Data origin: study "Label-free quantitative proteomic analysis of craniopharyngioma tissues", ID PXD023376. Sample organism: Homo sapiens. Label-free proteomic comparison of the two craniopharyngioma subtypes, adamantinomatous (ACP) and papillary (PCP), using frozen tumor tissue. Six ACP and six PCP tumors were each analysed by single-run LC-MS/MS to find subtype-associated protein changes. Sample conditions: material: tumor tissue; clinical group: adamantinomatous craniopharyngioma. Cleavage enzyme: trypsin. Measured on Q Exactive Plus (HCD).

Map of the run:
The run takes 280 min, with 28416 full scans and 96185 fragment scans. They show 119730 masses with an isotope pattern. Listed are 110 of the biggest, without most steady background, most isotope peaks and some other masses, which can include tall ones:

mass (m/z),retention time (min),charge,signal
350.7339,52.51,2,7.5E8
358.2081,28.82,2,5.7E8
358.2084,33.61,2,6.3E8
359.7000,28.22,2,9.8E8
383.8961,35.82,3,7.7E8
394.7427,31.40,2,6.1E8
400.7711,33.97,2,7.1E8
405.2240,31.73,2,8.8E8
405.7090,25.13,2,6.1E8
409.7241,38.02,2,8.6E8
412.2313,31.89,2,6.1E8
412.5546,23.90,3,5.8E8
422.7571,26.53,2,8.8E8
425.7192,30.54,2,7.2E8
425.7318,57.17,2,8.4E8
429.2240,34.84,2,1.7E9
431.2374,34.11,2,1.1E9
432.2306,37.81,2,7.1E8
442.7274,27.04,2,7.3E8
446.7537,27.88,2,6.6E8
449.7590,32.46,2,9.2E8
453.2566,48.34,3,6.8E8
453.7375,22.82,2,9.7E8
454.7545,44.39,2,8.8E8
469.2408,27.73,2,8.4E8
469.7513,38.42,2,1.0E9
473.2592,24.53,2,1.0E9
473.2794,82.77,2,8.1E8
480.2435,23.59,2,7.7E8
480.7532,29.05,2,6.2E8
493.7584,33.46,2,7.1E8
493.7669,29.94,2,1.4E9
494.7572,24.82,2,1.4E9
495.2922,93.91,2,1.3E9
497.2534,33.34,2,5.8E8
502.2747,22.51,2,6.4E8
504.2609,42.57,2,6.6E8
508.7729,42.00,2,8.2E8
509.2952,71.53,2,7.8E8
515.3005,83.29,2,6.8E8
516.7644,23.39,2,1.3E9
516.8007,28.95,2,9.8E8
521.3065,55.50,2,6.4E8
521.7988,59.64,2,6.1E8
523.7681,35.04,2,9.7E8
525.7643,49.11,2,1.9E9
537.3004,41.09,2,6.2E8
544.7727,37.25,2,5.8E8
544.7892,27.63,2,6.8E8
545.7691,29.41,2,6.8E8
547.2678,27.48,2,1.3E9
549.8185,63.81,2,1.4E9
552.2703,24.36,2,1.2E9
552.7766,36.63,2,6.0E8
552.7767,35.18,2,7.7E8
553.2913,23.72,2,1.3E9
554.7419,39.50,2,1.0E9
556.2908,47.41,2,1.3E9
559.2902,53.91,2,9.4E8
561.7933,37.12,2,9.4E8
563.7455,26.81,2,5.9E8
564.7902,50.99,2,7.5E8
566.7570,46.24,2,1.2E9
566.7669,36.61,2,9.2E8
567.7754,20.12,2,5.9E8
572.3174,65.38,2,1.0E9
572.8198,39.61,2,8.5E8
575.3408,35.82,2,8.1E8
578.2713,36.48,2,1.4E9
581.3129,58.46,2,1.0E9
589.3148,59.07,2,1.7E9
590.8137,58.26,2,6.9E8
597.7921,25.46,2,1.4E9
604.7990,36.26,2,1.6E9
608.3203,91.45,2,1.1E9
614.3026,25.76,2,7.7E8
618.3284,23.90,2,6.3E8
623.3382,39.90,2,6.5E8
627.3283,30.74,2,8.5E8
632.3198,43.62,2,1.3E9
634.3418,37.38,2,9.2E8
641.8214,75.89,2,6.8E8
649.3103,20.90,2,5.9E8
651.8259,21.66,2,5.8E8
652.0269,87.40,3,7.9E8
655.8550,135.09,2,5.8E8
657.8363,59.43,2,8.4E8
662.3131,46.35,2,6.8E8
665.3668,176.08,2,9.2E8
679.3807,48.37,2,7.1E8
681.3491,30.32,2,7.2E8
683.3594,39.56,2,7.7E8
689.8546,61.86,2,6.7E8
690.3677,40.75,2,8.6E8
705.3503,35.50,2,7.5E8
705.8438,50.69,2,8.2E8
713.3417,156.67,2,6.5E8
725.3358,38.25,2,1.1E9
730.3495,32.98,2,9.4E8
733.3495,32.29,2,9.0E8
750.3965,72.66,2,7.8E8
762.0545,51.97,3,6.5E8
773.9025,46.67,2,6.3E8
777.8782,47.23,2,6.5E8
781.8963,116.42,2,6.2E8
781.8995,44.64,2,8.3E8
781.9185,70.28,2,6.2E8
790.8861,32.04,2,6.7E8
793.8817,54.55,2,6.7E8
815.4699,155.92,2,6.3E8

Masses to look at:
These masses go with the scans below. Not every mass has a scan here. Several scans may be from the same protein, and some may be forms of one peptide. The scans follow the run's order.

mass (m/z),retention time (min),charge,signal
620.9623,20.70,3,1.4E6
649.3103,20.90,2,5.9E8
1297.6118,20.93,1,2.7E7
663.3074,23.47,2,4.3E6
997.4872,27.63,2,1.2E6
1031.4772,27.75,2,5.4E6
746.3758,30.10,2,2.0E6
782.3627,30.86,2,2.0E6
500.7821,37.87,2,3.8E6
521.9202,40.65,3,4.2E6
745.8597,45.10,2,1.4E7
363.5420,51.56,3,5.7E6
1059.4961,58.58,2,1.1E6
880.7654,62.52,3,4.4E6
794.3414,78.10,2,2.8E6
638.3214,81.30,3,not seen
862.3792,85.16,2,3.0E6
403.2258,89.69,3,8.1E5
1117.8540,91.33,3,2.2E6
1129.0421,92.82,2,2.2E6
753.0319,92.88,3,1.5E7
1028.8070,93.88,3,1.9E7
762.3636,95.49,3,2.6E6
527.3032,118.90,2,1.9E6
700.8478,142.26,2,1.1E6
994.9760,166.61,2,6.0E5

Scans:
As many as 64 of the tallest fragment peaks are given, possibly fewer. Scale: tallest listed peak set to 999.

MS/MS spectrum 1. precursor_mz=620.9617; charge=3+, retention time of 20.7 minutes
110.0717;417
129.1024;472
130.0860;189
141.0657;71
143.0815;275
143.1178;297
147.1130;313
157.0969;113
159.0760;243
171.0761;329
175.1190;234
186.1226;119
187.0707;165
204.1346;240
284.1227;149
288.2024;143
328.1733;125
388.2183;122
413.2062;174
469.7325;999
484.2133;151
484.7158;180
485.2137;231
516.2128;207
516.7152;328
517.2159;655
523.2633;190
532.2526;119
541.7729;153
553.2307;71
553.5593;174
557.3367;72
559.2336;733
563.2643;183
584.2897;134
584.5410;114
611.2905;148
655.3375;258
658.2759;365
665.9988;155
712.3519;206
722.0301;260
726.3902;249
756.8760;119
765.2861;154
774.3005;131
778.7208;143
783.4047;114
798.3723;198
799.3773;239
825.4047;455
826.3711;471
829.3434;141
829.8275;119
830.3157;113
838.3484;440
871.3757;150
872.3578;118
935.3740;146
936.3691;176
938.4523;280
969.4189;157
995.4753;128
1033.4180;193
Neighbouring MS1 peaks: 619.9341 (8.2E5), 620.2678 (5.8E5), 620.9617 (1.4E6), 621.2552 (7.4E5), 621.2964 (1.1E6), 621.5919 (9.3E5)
Ion assignments: y1 +K at 147.1130, y2 +G at 204.1346, y4 +P(ox)A at 388.2183, y7 +PP(ox)G at 655.3375, y7^2+ at 328.1733, y8 +G at 712.3519, y9 +P(ox) at 825.4047, y9^2+ at 413.2062, y10 +P(ox) at 938.4523, y10^2+ at 469.7325, y11 +G at 995.4753, b2 +VG at 157.0969, y1-17 at 130.0860, y2-18 at 186.1226, a2 at 129.1024, GP(ox)P(ox) internal at 284.1227, PSGNAG internal at 484.2133
Leading candidate: VGP(ox)P(ox)GPSGNAGP(ox)P(ox)GPP(ox)GP(ox)AGK
Estimated confidence: doubtful
Alternative assignments: VGPP(ox)GP(ox)SGNAGP(ox)P(ox)GPP(ox)GP(ox)AGK - doubtful
The peaks do not settle the modification site.

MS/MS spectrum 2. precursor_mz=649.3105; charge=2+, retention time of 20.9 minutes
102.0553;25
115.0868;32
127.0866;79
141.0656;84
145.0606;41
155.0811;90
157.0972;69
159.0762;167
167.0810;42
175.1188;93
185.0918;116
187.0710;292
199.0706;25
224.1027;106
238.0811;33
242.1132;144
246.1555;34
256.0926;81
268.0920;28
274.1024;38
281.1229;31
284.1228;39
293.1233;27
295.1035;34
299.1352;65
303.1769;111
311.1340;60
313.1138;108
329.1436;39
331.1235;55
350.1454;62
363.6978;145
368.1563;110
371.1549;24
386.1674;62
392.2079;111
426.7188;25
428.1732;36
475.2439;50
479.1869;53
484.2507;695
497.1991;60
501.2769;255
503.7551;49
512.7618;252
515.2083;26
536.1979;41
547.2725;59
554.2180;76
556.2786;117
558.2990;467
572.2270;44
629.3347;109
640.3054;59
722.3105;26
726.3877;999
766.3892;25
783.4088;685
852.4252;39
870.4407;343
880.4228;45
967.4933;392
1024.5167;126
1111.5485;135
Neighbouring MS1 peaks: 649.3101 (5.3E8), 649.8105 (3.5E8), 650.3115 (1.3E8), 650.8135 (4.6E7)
Ion assignments: y1 +R at 175.1188, y2 +A at 246.1555, y3 +G at 303.1769, y5 +PT at 501.2769, y6 +G at 558.2990, y7 +A at 629.3347, y8 +P at 726.3877, y8^2+ at 363.6978, y9 +G at 783.4088, y9^2+ at 392.2079, y10 +S at 870.4407, y11 +P at 967.4933, y11^2+ at 484.2507, y12 +G at 1024.5167, y12^2+ at 512.7618, y13 +S at 1111.5485, y13^2+ at 556.2786, b2 +GE at 187.0710, b3 +S at 274.1024, b4 +G at 331.1235, b5 +P at 428.1732, b6 +S at 515.2083, b7 +G at 572.2270, y9-17 at 766.3892, y10-18 at 852.4252, y10-18^2+ at 426.7188, y11-18^2+ at 475.2439, y12-18^2+ at 503.7551, y13-18^2+ at 547.2725, b3-18 at 256.0926, b4-18 at 313.1138, b6-18 at 497.1991, b7-18 at 554.2180, b9-18 at 722.3105, a2 at 159.0762, prec-18^2+ at 640.3054, GP-28 internal at 127.0866, SG internal at 145.0606, GP internal at 155.0811, PS-28 internal at 157.0972, PS-18 internal at 167.0810, PS internal at 185.0918, SGP-18 internal at 224.1027, SGP internal at 242.1132, GPSG internal at 299.1352, SGPS internal at 329.1436, ESGP internal at 371.1549, E immonium at 102.0553
Leading candidate: GESGPSGPAGPTGAR
Estimated confidence: confident
Alternative assignments: none

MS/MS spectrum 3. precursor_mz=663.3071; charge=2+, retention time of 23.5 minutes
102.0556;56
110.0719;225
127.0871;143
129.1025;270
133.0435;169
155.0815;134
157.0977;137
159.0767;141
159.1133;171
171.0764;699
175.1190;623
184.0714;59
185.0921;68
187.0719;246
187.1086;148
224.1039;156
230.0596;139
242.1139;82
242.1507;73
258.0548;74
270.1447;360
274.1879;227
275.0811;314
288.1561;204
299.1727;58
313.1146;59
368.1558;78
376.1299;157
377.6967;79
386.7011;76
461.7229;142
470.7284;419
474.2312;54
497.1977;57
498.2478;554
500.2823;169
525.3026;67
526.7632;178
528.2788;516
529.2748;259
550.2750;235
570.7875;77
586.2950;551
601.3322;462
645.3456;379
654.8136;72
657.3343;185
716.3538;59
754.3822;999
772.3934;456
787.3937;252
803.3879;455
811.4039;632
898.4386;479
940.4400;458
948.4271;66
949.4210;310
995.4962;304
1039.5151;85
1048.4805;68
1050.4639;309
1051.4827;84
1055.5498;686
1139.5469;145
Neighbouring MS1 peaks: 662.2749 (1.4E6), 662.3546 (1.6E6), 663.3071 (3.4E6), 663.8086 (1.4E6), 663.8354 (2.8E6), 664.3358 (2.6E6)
Relative to scan 2, this peptide measures about 27.99 Da heavier. The peaks in common include scan 2's b2 and y1. Shifted by that mass, divided by the ion's charge: that scan's y5 to 529.2748, y6 to 586.2950, y7 to 657.3343, y8 to 754.3822, y8^2+ to 377.6967.
Ion assignments: y1 +R at 175.1190, y5 at 529.2748, y6 +G at 586.2950, y7 +A at 657.3343, y8 +P at 754.3822, y8^2+ at 377.6967, y9 +G at 811.4039, y10 +S at 898.4386, y11 +P at 995.4962, y11^2+ at 498.2478, y12^2+ +G at 526.7632, y13 +S at 1139.5469, b2 +GE at 187.0719, b4-18 at 313.1146, b6-18 at 497.1977, a2 at 159.0767, SGP-18 internal at 224.1039, SGP internal at 242.1139, E immonium at 102.0556
Leading candidate: GESGPSGPAGPT(fo)GAR
Estimated confidence: fairly confident
Alternative assignments: none

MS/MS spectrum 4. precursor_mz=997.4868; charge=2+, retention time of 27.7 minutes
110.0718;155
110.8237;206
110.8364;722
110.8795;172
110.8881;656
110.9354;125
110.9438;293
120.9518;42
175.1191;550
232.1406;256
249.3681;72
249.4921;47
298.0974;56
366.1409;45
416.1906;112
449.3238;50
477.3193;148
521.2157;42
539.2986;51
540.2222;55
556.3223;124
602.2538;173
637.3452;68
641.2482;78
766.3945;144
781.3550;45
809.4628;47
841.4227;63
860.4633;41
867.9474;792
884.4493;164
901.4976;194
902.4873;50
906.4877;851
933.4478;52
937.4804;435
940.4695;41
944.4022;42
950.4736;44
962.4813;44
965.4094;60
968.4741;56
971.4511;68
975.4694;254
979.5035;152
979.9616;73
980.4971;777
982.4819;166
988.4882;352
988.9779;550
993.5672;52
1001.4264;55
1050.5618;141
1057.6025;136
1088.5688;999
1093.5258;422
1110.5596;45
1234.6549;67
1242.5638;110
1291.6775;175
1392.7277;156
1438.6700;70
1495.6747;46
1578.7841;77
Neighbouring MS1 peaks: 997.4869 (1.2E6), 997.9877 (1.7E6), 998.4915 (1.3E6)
Ion assignments: y1 +R at 175.1191, y6 at 556.3223, y9 +GPV at 809.4628, y12 +GP(ox)A at 1050.5618, y14 +P(ox)A at 1234.6549, y15 +G at 1291.6775, y16 +T at 1392.7277, y18 +GE at 1578.7841, y19^2+ +R at 867.9474, b4 at 416.1906, b6 +GE at 602.2538, b10 at 944.4022, b11 +G at 1001.4264, b16 at 1438.6700, b17 +G at 1495.6747, y6-17 at 539.2986, prec-18^2+ at 988.4882, prec-17^2+ at 988.9779
Leading candidate: SGDRGETGP(ox)AGP(ox)AGPVGPVGAR
Estimated confidence: leaning
Alternative assignments: SGDRGETGP(ox)AGPAGP(ox)VGPVGAR - doubtful
The peaks do not settle the modification site.

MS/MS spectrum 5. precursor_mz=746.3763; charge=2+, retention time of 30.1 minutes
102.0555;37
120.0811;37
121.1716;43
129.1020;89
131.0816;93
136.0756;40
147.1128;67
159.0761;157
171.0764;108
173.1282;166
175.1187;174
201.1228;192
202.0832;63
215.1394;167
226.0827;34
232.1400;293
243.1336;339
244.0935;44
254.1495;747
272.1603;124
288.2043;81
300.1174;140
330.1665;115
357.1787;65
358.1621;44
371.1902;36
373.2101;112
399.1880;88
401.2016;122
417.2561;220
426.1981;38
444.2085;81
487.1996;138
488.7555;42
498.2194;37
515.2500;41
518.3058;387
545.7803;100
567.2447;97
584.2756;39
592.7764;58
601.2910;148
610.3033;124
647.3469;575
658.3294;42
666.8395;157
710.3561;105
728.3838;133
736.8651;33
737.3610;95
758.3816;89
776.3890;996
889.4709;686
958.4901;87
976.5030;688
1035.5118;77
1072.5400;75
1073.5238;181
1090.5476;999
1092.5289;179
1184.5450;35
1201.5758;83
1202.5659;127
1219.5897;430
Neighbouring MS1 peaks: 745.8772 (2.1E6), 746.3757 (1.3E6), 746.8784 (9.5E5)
Ion assignments: y1 +K at 147.1128, y6 at 647.3469, b3 +QEI at 371.1902, b5 +GS at 515.2500, b7 +RS at 758.3816, b9 +SL at 958.4901, y1-18 at 129.1020, b5-17 at 498.2194, prec-18^2+ at 737.3610, E immonium at 102.0555
Leading candidate: QEIGSRSSLESNGK
Estimated confidence: tentative
Alternative assignments: none

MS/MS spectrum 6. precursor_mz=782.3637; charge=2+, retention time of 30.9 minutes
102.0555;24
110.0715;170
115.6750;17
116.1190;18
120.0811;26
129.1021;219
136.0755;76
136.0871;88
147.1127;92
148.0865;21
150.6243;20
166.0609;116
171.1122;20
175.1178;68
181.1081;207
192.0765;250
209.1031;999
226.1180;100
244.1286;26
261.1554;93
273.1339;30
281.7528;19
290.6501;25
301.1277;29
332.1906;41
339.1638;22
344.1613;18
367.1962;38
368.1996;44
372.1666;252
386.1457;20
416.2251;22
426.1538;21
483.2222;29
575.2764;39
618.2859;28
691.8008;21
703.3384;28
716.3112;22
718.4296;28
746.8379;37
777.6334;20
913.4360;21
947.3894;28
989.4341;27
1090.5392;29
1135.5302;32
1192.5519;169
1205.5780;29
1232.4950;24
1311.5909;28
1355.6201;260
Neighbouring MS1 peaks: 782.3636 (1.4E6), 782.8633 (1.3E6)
Ion assignments: y1 +K at 147.1127, y2 +N at 261.1554, y3 +A at 332.1906, y5 +NE at 575.2764, y6 +Q at 703.3384, y10 at 1135.5302, y11 +G at 1192.5519, y12 +Y at 1355.6201, y13^2+ +H at 746.8379, b2 +AH at 209.1031, b3 +Y at 372.1666, b9 at 989.4341, y1-18 at 129.1021, y2-17 at 244.1286, y8-18 at 913.4360, a2 at 181.1081, HY-28 internal at 273.1339, HY internal at 301.1277, E immonium at 102.0555, H immonium at 110.0715, F immonium at 120.0811, Y immonium at 136.0755
Leading candidate: AHYGGFT(fo)VQNEANK
Estimated confidence: leaning
Alternative assignments: none

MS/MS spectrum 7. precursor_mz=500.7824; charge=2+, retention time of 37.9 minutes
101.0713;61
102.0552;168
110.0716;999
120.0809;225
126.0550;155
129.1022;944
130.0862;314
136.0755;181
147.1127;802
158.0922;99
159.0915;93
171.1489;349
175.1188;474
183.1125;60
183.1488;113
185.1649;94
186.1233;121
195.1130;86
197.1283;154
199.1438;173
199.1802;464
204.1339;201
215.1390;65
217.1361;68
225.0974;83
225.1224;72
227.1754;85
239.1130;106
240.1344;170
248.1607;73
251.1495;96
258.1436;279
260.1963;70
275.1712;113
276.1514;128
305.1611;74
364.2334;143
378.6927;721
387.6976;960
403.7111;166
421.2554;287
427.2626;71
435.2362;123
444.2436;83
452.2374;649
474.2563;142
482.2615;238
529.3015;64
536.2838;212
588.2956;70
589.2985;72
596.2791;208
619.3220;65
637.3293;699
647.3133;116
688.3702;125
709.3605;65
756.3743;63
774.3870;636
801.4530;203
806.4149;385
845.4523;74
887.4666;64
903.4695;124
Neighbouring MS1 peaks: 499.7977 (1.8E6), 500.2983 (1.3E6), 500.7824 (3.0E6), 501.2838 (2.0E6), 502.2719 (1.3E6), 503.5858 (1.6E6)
Ion assignments: y1 +R at 175.1188, y3 +VF at 421.2554, y4 +D at 536.2838, y5 +T at 637.3293, y6 +H at 774.3870, y6^2+ at 387.6976, y7 +I at 887.4666, y7^2+ at 444.2436, b2 +II at 227.1754, b3 +H at 364.2334, y1-17 at 158.0922, y2-17 at 305.1611, y5-18 at 619.3220, y6-18 at 756.3743, y6-18^2+ at 378.6927, y7-18^2+ at 435.2362, a2 at 199.1802, HT internal at 239.1130, IH internal at 251.1495, H immonium at 110.0716, F immonium at 120.0809
Leading candidate: IIHTDVFR
Estimated confidence: confident
Alternative assignments: none

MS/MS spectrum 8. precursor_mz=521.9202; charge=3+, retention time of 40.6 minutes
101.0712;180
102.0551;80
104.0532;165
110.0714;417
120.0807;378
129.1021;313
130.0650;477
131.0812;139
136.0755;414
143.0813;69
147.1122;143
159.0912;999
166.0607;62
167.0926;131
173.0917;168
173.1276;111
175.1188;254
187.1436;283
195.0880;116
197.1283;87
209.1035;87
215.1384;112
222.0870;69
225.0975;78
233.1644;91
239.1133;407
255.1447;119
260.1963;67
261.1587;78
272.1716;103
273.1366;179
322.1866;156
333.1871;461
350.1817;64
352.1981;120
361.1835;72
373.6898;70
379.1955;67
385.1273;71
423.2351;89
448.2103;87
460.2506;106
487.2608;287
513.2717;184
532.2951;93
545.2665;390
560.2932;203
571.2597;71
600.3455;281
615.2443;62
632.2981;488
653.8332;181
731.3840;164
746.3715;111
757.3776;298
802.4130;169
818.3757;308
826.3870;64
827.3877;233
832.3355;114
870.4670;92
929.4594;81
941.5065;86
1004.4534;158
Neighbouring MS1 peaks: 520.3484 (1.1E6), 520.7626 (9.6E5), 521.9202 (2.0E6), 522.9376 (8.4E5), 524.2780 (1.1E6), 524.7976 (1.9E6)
Ion assignments: y1 +R at 175.1188, y3 +GT at 333.1871, y4 +D at 448.2103, y5 +P at 545.2665, y5^2+ at 273.1366, y6 +S at 632.2981, y7 +W at 818.3757, y8 +W at 1004.4534, y9^2+ +H at 571.2597, b2 +TH at 239.1133, b3 +I at 352.1981, b4 +A at 423.2351, b5 +H at 560.2932, b6 +W at 746.3715, b6^2+ at 373.6898, a5 at 532.2951, AH internal at 209.1035, HIA internal at 322.1866, H immonium at 110.0714, W immonium at 159.0912
Leading candidate: THIAHWWSPDGTR
Estimated confidence: confident
Alternative assignments: none

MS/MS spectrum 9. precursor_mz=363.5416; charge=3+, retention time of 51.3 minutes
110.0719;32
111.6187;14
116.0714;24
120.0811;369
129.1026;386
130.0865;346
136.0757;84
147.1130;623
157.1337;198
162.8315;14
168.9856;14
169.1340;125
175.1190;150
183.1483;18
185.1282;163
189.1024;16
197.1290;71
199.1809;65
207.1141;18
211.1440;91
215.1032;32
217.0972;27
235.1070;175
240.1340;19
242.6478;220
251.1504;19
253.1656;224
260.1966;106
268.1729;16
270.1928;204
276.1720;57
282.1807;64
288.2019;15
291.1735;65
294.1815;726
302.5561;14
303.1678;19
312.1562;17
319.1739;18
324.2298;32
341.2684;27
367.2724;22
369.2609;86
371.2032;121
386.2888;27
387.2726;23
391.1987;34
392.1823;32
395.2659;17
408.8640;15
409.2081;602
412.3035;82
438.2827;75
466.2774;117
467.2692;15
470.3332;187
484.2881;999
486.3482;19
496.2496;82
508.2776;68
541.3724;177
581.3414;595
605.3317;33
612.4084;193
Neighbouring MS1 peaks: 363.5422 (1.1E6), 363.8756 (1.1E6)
Ion assignments: y1 +R at 175.1190, y2 +I at 288.2019, y5 +STE at 605.3317, y5^2+ at 303.1678, b3 +QKN at 371.2032, b4 +L at 484.2881, b4^2+ at 242.6478, y2-18 at 270.1928, b2-17 at 240.1340, b2-18^2+ at 120.0811, b4-18 at 466.2774
Leading candidate: QKNLSTEIR
Estimated confidence: tentative
Alternative assignments: none

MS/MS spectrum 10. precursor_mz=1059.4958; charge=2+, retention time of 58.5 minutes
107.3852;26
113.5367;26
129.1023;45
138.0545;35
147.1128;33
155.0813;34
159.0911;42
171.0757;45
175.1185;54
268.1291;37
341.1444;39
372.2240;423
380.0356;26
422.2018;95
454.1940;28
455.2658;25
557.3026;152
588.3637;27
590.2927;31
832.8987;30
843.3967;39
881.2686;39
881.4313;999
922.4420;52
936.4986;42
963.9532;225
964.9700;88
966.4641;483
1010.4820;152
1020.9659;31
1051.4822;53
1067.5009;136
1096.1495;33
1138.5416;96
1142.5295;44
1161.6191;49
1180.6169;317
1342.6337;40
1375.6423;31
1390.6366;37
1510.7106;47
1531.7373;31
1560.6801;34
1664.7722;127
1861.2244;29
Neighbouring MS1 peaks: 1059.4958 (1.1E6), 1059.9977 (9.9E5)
Ion assignments: y1 +K at 147.1128, y4 +PGA at 372.2240, y6 +GQ at 557.3026, y11 at 1010.4820, y12 +G at 1067.5009, y13 +A at 1138.5416, y15 +GF at 1342.6337, y17 +PA at 1510.7106, y19 +PG at 1664.7722, y19^2+ at 832.8987, y20^2+ +P at 881.4313, y22^2+ +P(ox)G at 966.4641, b5 at 454.1940, b12 at 1051.4822, b16 at 1375.6423, y1-18 at 129.1023, GP internal at 155.0813, P(ox)G internal at 171.0757, P(ox)GP internal at 268.1291, P(ox)GPPG internal at 422.2018
Leading candidate: GEP(ox)GPPGPAGFAGPP(ox)GADGQPGAK
Estimated confidence: leaning
Alternative assignments: GEPGP(ox)PGPAGFAGPP(ox)GADGQPGAK - doubtful
The peaks do not settle the modification site.

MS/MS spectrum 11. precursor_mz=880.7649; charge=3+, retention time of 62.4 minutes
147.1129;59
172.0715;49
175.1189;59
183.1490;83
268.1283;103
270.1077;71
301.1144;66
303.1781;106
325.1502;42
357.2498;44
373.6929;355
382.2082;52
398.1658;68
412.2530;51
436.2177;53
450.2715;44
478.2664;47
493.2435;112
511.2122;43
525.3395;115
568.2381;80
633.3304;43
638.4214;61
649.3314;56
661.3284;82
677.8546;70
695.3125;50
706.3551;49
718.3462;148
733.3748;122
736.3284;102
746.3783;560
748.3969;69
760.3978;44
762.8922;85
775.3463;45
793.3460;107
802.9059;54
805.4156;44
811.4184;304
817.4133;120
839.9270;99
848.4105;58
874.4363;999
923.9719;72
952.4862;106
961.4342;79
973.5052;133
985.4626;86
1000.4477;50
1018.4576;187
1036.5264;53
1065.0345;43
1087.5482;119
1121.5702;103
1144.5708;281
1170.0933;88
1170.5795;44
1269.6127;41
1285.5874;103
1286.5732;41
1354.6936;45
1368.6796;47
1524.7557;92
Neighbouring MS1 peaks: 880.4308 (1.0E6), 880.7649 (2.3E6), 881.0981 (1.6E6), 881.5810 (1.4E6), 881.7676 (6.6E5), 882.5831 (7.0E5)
Ion assignments: no assignments
Leading candidate: no confident match

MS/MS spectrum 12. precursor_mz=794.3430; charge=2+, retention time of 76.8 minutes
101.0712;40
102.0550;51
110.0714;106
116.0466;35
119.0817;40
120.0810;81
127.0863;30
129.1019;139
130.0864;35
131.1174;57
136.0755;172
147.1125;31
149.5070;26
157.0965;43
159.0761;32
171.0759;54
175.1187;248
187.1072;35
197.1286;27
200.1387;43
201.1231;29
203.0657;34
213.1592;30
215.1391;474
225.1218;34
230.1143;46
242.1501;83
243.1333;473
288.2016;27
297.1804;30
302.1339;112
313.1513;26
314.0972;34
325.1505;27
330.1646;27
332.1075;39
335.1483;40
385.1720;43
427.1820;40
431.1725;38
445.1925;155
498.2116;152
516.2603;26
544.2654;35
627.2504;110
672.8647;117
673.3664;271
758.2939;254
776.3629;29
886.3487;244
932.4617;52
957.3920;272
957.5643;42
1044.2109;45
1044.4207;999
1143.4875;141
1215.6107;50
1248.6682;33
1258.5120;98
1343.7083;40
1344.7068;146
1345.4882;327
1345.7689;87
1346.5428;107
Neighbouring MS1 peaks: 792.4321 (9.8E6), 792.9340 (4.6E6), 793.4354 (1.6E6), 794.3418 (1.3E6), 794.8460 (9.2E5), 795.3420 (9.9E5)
Ion assignments: y1 +R at 175.1187, y2 +C(cam) at 335.1483, y3 +Y at 498.2116, y4 +E at 627.2504, y5 +M at 758.2939, y6 +Q at 886.3487, y7 +A at 957.3920, y8 +S at 1044.4207, y9 +V at 1143.4875, y10 +D at 1258.5120, b2 +LE at 243.1333, b3 +S at 330.1646, b4 +D at 445.1925, b5 +V at 544.2654, b2-18 at 225.1218, b4-18 at 427.1820, a2 at 215.1391, SA internal at 159.0761, VS internal at 187.1072, SD internal at 203.0657, SDV internal at 302.1339, ESD-18 internal at 314.0972, ESD internal at 332.1075, ESDV internal at 431.1725, Q immonium at 101.0712, E immonium at 102.0550, Y immonium at 136.0755
Leading candidate: LESDVSAQMEYC(cam)R
Estimated confidence: confident
Alternative assignments: none

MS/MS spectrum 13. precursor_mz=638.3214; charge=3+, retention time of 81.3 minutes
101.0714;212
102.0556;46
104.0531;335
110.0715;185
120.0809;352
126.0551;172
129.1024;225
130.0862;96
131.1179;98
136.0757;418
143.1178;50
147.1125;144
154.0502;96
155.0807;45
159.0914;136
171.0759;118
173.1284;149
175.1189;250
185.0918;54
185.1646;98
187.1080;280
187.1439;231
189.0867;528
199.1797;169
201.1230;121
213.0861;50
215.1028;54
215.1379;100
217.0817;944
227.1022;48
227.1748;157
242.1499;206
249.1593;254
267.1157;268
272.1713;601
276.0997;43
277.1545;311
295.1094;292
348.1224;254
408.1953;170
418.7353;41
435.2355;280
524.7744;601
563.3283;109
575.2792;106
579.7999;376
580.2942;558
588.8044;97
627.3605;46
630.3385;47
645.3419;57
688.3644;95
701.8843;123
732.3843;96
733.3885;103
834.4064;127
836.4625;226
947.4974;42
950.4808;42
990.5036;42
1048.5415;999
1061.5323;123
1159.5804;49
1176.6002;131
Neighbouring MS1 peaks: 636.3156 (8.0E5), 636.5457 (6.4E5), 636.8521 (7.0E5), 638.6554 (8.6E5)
Ion assignments: y1 +R at 175.1189, y3 +PY at 435.2355, y4 +K at 563.3283, y7 +SSV at 836.4625, y7^2+ at 418.7353, y9 +PD at 1048.5415, y9^2+ at 524.7744, y10 +Q at 1176.6002, y10^2+ at 588.8044, y11^2+ +I at 645.3419, y12^2+ +L at 701.8843, b2 +SE at 217.0817, b3 +M at 348.1224, y10-17 at 1159.5804, y10-18^2+ at 579.7999, y10-17^2+ at 580.2942, a2 at 189.0867, PD-28 internal at 185.0918, SV internal at 187.1080, LI-28 internal at 199.1797, PD internal at 213.0861, LI internal at 227.1748, IQ internal at 242.1499, YL-28 internal at 249.1593, MY-28 internal at 267.1157, YL internal at 277.1545, MY internal at 295.1094, MYL internal at 408.1953, Q immonium at 101.0714, E immonium at 102.0556, M immonium at 104.0531, Y immonium at 136.0757
Leading candidate: SEMYLIQPDSSVKPYR
Estimated confidence: confident
Alternative assignments: none

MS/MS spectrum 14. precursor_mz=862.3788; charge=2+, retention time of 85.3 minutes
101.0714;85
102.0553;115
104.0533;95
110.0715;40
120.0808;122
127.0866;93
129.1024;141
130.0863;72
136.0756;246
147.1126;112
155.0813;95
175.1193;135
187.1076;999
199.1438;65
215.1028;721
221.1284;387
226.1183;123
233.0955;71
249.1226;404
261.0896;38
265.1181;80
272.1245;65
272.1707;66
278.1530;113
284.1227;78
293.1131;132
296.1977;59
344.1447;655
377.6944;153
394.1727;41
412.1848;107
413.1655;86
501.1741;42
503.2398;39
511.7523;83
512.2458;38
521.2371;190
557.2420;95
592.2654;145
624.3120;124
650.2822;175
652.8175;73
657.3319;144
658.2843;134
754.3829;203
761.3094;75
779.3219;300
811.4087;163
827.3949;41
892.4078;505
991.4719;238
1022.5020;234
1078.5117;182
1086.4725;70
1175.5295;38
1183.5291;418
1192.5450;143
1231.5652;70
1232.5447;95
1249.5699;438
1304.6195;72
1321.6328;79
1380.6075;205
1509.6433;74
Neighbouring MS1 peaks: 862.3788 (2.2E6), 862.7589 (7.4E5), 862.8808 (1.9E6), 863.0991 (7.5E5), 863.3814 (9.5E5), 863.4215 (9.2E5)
Ion assignments: y1 +K at 147.1126, y2 +M at 278.1530, y4 +NE at 521.2371, y5 +E at 650.2822, y6 +E at 779.3219, y7 +I at 892.4078, y8 +V at 991.4719, y9 +S at 1078.5117, y10 +N at 1192.5450, y11 +G at 1249.5699, y12 +M at 1380.6075, y13 +E at 1509.6433, b2 +DV at 215.1028, b3 +E at 344.1447, y1-18 at 129.1024, y1-17 at 130.0863, y6-18 at 761.3094, y10-17 at 1175.5295, y11-18 at 1231.5652, y11-17 at 1232.5447, a2 at 187.1076, EM-28 internal at 233.0955, EM internal at 261.0896, E immonium at 102.0553, M immonium at 104.0533
Leading candidate: DVEMGNSVIEENEMK
Estimated confidence: confident
Alternative assignments: none

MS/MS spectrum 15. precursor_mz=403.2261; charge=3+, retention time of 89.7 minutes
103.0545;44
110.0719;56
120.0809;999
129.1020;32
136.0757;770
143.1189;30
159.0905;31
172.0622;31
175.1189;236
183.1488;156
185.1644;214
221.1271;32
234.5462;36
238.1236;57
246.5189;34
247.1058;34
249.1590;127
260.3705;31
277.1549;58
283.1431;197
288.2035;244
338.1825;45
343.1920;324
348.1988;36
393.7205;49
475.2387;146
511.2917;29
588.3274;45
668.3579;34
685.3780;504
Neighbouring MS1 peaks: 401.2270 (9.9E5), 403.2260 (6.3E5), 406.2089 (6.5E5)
Ion assignments: y1 +R at 175.1189, y2 +Y at 338.1825, y3 +H at 475.2387, y3^2+ at 238.1236, y4 +L at 588.3274, y5 +P at 685.3780, y5^2+ at 343.1920, y5-17 at 668.3579, a2 at 283.1431, YL-28 internal at 249.1590, YL internal at 277.1549, H immonium at 110.0719, F immonium at 120.0809, Y immonium at 136.0757
Leading candidate: FYLVPLHYR
Estimated confidence: confident
Alternative assignments: none

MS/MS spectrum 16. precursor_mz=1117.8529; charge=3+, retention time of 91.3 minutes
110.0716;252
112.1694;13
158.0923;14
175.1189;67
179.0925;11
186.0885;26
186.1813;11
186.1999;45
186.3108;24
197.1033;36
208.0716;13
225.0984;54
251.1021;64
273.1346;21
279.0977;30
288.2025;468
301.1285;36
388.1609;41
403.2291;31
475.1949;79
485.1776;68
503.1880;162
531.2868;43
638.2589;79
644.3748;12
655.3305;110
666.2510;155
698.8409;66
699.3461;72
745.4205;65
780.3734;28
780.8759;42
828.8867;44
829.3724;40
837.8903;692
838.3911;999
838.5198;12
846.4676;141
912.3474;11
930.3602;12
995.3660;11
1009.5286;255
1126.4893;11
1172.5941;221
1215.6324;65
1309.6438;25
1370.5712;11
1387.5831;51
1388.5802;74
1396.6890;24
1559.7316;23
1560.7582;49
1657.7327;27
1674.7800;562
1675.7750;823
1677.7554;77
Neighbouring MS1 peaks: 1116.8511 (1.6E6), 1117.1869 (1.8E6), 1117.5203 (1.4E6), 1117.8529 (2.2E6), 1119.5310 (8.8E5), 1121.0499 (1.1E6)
Ion assignments: no assignments
Leading candidate: unknown

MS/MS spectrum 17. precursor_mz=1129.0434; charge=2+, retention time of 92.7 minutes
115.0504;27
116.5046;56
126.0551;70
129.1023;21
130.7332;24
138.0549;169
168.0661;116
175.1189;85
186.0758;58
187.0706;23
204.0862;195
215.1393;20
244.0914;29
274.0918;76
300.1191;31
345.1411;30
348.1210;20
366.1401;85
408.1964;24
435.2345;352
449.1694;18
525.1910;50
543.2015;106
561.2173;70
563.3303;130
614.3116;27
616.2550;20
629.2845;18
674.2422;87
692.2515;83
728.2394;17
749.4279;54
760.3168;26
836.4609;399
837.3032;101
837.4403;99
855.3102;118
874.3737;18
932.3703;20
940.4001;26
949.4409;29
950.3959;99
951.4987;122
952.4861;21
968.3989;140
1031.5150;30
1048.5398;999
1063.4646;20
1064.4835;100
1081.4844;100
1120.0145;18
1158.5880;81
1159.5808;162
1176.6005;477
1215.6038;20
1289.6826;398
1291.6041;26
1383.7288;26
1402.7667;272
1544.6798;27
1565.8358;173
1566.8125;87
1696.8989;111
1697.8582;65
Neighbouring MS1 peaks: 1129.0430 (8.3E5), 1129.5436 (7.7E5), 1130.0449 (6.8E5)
Relative to scan 13, this peptide measures about 344.13 Da heavier. Shared peaks include that scan's y1, y3, y4, y7, y9 and y10. Moved by the same mass: that scan's b2 to 561.2173 (b6 here), b3 to 692.2515 (b7 here).
Ion assignments: y1 +R at 175.1189, y3 +PY at 435.2345, y4 +K at 563.3303, y6 +SV at 749.4279, y7 +S at 836.4609, y8 +D at 951.4987, y9 +P at 1048.5398, y10 +Q at 1176.6005, y11 +I at 1289.6826, y12 +L at 1402.7667, y13 +Y at 1565.8358, b2 +GG at 115.0504, b3 +E at 244.0914, b4 +T at 345.1411, b6 +SE at 561.2173, b7 +M at 692.2515, b8 +Y at 855.3102, b9 +L at 968.3989, b10 +I at 1081.4844, y9-17 at 1031.5150, y10-18 at 1158.5880, y10-17 at 1159.5808, b6-18 at 543.2015, b7-18 at 674.2422, b8-18 at 837.3032, b9-18 at 950.3959, b10-18 at 1063.4646, GE internal at 187.0706, PDS internal at 300.1191, SEM internal at 348.1210, MYL internal at 408.1964, TSEM internal at 449.1694, PDSSVK internal at 614.3116
Leading candidate: GGETSEMYLIQPDSSVKPYR
Estimated confidence: confident
Alternative assignments: none

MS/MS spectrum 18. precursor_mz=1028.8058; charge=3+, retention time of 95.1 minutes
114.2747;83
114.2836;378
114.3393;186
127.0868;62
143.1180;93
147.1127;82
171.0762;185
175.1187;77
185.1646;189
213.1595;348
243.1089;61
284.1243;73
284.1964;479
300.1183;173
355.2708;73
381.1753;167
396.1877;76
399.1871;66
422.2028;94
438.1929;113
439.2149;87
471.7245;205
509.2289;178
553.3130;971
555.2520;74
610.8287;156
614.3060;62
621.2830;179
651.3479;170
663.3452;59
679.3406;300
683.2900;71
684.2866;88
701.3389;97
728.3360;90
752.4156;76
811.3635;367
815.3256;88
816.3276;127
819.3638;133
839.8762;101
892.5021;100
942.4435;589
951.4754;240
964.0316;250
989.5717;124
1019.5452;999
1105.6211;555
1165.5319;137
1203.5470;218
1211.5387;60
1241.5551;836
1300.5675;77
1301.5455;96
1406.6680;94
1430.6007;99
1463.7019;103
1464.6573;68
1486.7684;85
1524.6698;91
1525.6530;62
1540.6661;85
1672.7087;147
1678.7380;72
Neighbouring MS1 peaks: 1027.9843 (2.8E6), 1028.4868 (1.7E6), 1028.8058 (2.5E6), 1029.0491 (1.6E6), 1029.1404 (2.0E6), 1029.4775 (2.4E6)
Ion assignments: y1 +R at 175.1187, y6 at 614.3060, y7 +S at 701.3389, y10 +P(ox)GA at 942.4435, y10^2+ at 471.7245, y13 +P(ox)GE at 1241.5551, y13^2+ at 621.2830, y16 +PGE at 1524.6698, y17^2+ +P at 811.3635, y18 +G at 1678.7380, y18^2+ at 839.8762, y25^2+ at 1203.5470, b8 at 679.3406, b15 at 1406.6680, a2 at 143.1180, a8 at 651.3479, PGE internal at 284.1243, GEP(ox) internal at 300.1183, P(ox)GPP(ox) internal at 381.1753, P(ox)GPQ internal at 396.1877
Leading candidate: GLP(ox)GPP(ox)GAP(ox)GPQGFQGPPGEP(ox)GEP(ox)GASGPMGPR
Estimated confidence: doubtful
Alternative assignments: none

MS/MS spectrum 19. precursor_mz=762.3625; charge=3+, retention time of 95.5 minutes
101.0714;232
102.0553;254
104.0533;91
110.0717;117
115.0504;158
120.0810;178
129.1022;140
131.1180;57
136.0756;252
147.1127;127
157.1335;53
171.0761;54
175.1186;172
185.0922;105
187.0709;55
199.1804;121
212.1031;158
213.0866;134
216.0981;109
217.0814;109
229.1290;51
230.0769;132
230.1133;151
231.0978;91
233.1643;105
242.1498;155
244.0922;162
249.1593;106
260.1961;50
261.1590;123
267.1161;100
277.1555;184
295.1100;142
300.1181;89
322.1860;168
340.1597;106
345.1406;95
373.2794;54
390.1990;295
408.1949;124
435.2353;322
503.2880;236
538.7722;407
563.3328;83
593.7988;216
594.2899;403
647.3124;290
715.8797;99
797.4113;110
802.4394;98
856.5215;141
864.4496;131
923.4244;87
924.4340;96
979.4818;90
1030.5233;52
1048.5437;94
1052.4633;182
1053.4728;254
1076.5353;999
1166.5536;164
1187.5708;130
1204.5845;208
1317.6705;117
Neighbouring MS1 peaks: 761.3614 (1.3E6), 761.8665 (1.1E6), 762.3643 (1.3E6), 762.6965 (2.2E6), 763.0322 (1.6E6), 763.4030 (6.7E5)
Ion assignments: y1 +R at 175.1186, y3 +PY at 435.2353, y4 +K at 563.3328, y7 +SS(fo)V at 864.4496, y8 +D at 979.4818, y9 +P at 1076.5353, y9^2+ at 538.7722, y10 +Q at 1204.5845, y11 +I at 1317.6705, y12^2+ +L at 715.8797, y13^2+ +Y at 797.4113, b2 +GG at 115.0504, b3 +E at 244.0922, b4 +T at 345.1406, y10-17 at 1187.5708, y10-18^2+ at 593.7988, y10-17^2+ at 594.2899, a3 at 216.0981, PD-28 internal at 185.0922, GE internal at 187.0709, PD internal at 213.0866, SE internal at 217.0814, ET internal at 231.0978, IQ internal at 242.1498, YL-28 internal at 249.1593, MY-28 internal at 267.1161, YL internal at 277.1555, MY internal at 295.1100, PDS internal at 300.1181, MYL internal at 408.1949, Q immonium at 101.0714, E immonium at 102.0553, M immonium at 104.0533, Y immonium at 136.0756
Leading candidate: GGETSEMYLIQPDSS(fo)VKPYR
Estimated confidence: tentative
Alternative assignments: GGETSEMYLIQPDS(fo)SVKPYR - tentative
The peaks do not settle the modification site.

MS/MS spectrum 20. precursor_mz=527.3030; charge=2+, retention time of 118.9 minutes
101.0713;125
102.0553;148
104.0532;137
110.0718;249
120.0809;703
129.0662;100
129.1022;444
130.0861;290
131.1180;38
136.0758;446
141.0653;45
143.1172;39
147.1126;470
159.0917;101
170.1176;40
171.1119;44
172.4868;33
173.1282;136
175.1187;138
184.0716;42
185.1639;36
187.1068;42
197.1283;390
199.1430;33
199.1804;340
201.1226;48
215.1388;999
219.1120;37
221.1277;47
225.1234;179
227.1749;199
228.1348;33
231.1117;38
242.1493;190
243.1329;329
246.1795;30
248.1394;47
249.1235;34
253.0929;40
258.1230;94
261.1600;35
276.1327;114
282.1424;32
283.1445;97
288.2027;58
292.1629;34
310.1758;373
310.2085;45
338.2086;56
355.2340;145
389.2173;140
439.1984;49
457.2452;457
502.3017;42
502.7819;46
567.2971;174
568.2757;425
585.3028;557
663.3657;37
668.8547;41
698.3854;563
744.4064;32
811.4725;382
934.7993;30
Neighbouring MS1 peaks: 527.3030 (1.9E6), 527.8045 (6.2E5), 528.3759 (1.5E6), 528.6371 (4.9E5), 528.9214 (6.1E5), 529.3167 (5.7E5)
Ion assignments: y1 +K at 147.1126, y2 +Y at 310.1758, y3 +F at 457.2452, y4 +Q at 585.3028, y5 +I at 698.3854, y6 +L at 811.4725, b2 +EL at 243.1329, y1-18 at 129.1022, y1-17 at 130.0861, y2-18 at 292.1629, y4-17 at 568.2757, b2-18 at 225.1234, b3-18 at 338.2086, a1 at 102.0553, a2 at 215.1388, LL-28 internal at 199.1804, LL internal at 227.1749, IQ internal at 242.1493, QF-28 internal at 248.1394, QF internal at 276.1327, LIQ internal at 355.2340, IQF internal at 389.2173, QFY internal at 439.1984, LIQF internal at 502.3017, Q immonium at 101.0713, F immonium at 120.0809, Y immonium at 136.0758
Leading candidate: ELLIQFYK
Estimated confidence: confident
Alternative assignments: none

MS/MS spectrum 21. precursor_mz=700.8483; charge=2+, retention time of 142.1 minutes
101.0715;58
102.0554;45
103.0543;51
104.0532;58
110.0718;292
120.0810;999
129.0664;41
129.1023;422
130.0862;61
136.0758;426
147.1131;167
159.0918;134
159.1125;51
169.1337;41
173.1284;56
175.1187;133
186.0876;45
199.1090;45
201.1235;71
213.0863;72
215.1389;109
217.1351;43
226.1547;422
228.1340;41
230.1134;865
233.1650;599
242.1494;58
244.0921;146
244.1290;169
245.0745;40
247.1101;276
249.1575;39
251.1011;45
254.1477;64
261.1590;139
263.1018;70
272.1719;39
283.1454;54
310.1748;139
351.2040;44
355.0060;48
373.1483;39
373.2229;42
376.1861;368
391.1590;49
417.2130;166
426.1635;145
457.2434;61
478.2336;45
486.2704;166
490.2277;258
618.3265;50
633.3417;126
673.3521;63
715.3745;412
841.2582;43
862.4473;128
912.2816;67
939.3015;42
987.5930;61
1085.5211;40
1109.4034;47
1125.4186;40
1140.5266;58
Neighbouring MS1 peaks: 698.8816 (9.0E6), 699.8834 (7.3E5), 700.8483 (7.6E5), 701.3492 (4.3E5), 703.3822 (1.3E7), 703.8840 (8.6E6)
Ion assignments: y2 +PN at 230.1134, y4 +PY at 490.2277, y5 +K at 618.3265, y6 +P at 715.3745, y7 +F at 862.4473, y9 +DY at 1140.5266, b2 +LF at 261.1590, b3 +D at 376.1861, y2-17 at 213.0863, a2 at 233.1650, PK internal at 226.1547, FD internal at 263.1018, FPK internal at 373.2229, FDY internal at 426.1635, PKPY internal at 486.2704, F immonium at 120.0810, Y immonium at 136.0758
Leading candidate: LFDYFPKPYPN
Estimated confidence: confident
Alternative assignments: none

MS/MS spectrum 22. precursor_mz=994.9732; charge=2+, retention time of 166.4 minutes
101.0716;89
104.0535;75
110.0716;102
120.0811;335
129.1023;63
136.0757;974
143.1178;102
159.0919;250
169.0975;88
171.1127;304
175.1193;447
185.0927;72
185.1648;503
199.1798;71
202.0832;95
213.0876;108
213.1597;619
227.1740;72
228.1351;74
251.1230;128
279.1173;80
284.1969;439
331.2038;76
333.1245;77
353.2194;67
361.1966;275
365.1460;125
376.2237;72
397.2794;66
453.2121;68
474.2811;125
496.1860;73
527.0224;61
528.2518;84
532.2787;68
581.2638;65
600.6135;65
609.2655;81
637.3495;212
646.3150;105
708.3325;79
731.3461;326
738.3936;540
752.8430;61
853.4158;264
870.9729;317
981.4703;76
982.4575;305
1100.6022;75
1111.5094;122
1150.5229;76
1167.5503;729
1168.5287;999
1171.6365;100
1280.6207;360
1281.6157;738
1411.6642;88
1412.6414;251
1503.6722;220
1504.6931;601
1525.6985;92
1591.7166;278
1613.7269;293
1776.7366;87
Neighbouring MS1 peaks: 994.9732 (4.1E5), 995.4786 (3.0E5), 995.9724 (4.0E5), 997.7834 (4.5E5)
Ion assignments: y1 +R at 175.1193, y2 +W at 361.1966, y3 +L at 474.2811, y4 +Y at 637.3495, y5 +T at 738.3936, y6 +N(deam) at 853.4158, y7 +E at 982.4575, y8 +E at 1111.5094, y9 +G at 1168.5287, y10 +L at 1281.6157, y11 +M at 1412.6414, y13 +SN at 1613.7269, b2 +VL at 213.1597, b3 +Y at 376.2237, b6 +SNM at 708.3325, y9-18 at 1150.5229, a2 at 185.1648, LG-28 internal at 143.1178, LG internal at 171.1127, SN internal at 202.0832, SNM internal at 333.1245, YSN internal at 365.1460, YSNM internal at 496.1860, M immonium at 104.0535, Y immonium at 136.0757, W immonium at 159.0919
Leading candidate: VLYSNMLGEEN(deam)TYLWR
Estimated confidence: confident
Alternative assignments: none

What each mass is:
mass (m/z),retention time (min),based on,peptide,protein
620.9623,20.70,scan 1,VGP(ox)P(ox)GPSGNAGP(ox)P(ox)GPP(ox)GP(ox)AGK (only a guess),"COL1A1, if the peptide is right"
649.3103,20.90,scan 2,GESGPSGPAGPTGAR,COL1A1
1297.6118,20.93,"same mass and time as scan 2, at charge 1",GESGPSGPAGPTGAR,COL1A1
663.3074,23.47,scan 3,GESGPSGPAGPT(fo)GAR,COL1A1
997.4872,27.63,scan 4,SGDRGETGP(ox)AGP(ox)AGPVGPVGAR (uncertain),"COL1A1, if the peptide is right"
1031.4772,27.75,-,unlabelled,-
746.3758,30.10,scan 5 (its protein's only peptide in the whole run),QEIGSRSSLESNGK (uncertain),"USP53, if the peptide is right (rests on one peptide)"
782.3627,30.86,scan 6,AHYGGFT(fo)VQNEANK (uncertain),"FGB, if the peptide is right"
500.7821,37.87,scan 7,IIHTDVFR,TM9SF1
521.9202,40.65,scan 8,THIAHWWSPDGTR,DPP6
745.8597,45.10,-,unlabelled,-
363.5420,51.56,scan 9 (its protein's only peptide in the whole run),QKNLSTEIR (uncertain),"TMC5, if the peptide is right (rests on one peptide)"
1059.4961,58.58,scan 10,GEP(ox)GPPGPAGFAGPP(ox)GADGQPGAK (uncertain),"COL1A1, if the peptide is right"
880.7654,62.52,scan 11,unlabelled,-
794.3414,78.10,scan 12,LESDVSAQMEYC(cam)R,FGB
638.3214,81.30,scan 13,SEMYLIQPDSSVKPYR,FGB
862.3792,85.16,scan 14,DVEMGNSVIEENEMK,SLC1A3
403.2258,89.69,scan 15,FYLVPLHYR,MPV17
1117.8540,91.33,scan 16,unlabelled,-
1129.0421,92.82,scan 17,GGETSEMYLIQPDSSVKPYR,FGB
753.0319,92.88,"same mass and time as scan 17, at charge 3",GGETSEMYLIQPDSSVKPYR,FGB
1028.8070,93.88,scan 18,GLP(ox)GPP(ox)GAP(ox)GPQGFQGPPGEP(ox)GEP(ox)GASGPMGPR (only a guess),"COL1A1, if the peptide is right"
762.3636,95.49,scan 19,GGETSEMYLIQPDSS(fo)VKPYR (site uncertain),FGB
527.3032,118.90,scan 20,ELLIQFYK,AGO1 (or a close relative)
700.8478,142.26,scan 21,LFDYFPKPYPN,CYC1
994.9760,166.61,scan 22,VLYSNMLGEEN(deam)TYLWR,SLC25A3 (or a close relative)

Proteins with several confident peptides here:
- Scans 12, 13, 17 and 19: 3 peptides of Fibrinogen beta chain (FGB, P02675). These scans cover residues 212-224 and 248-267 of its 491 residues. Scan 6 may belong here too.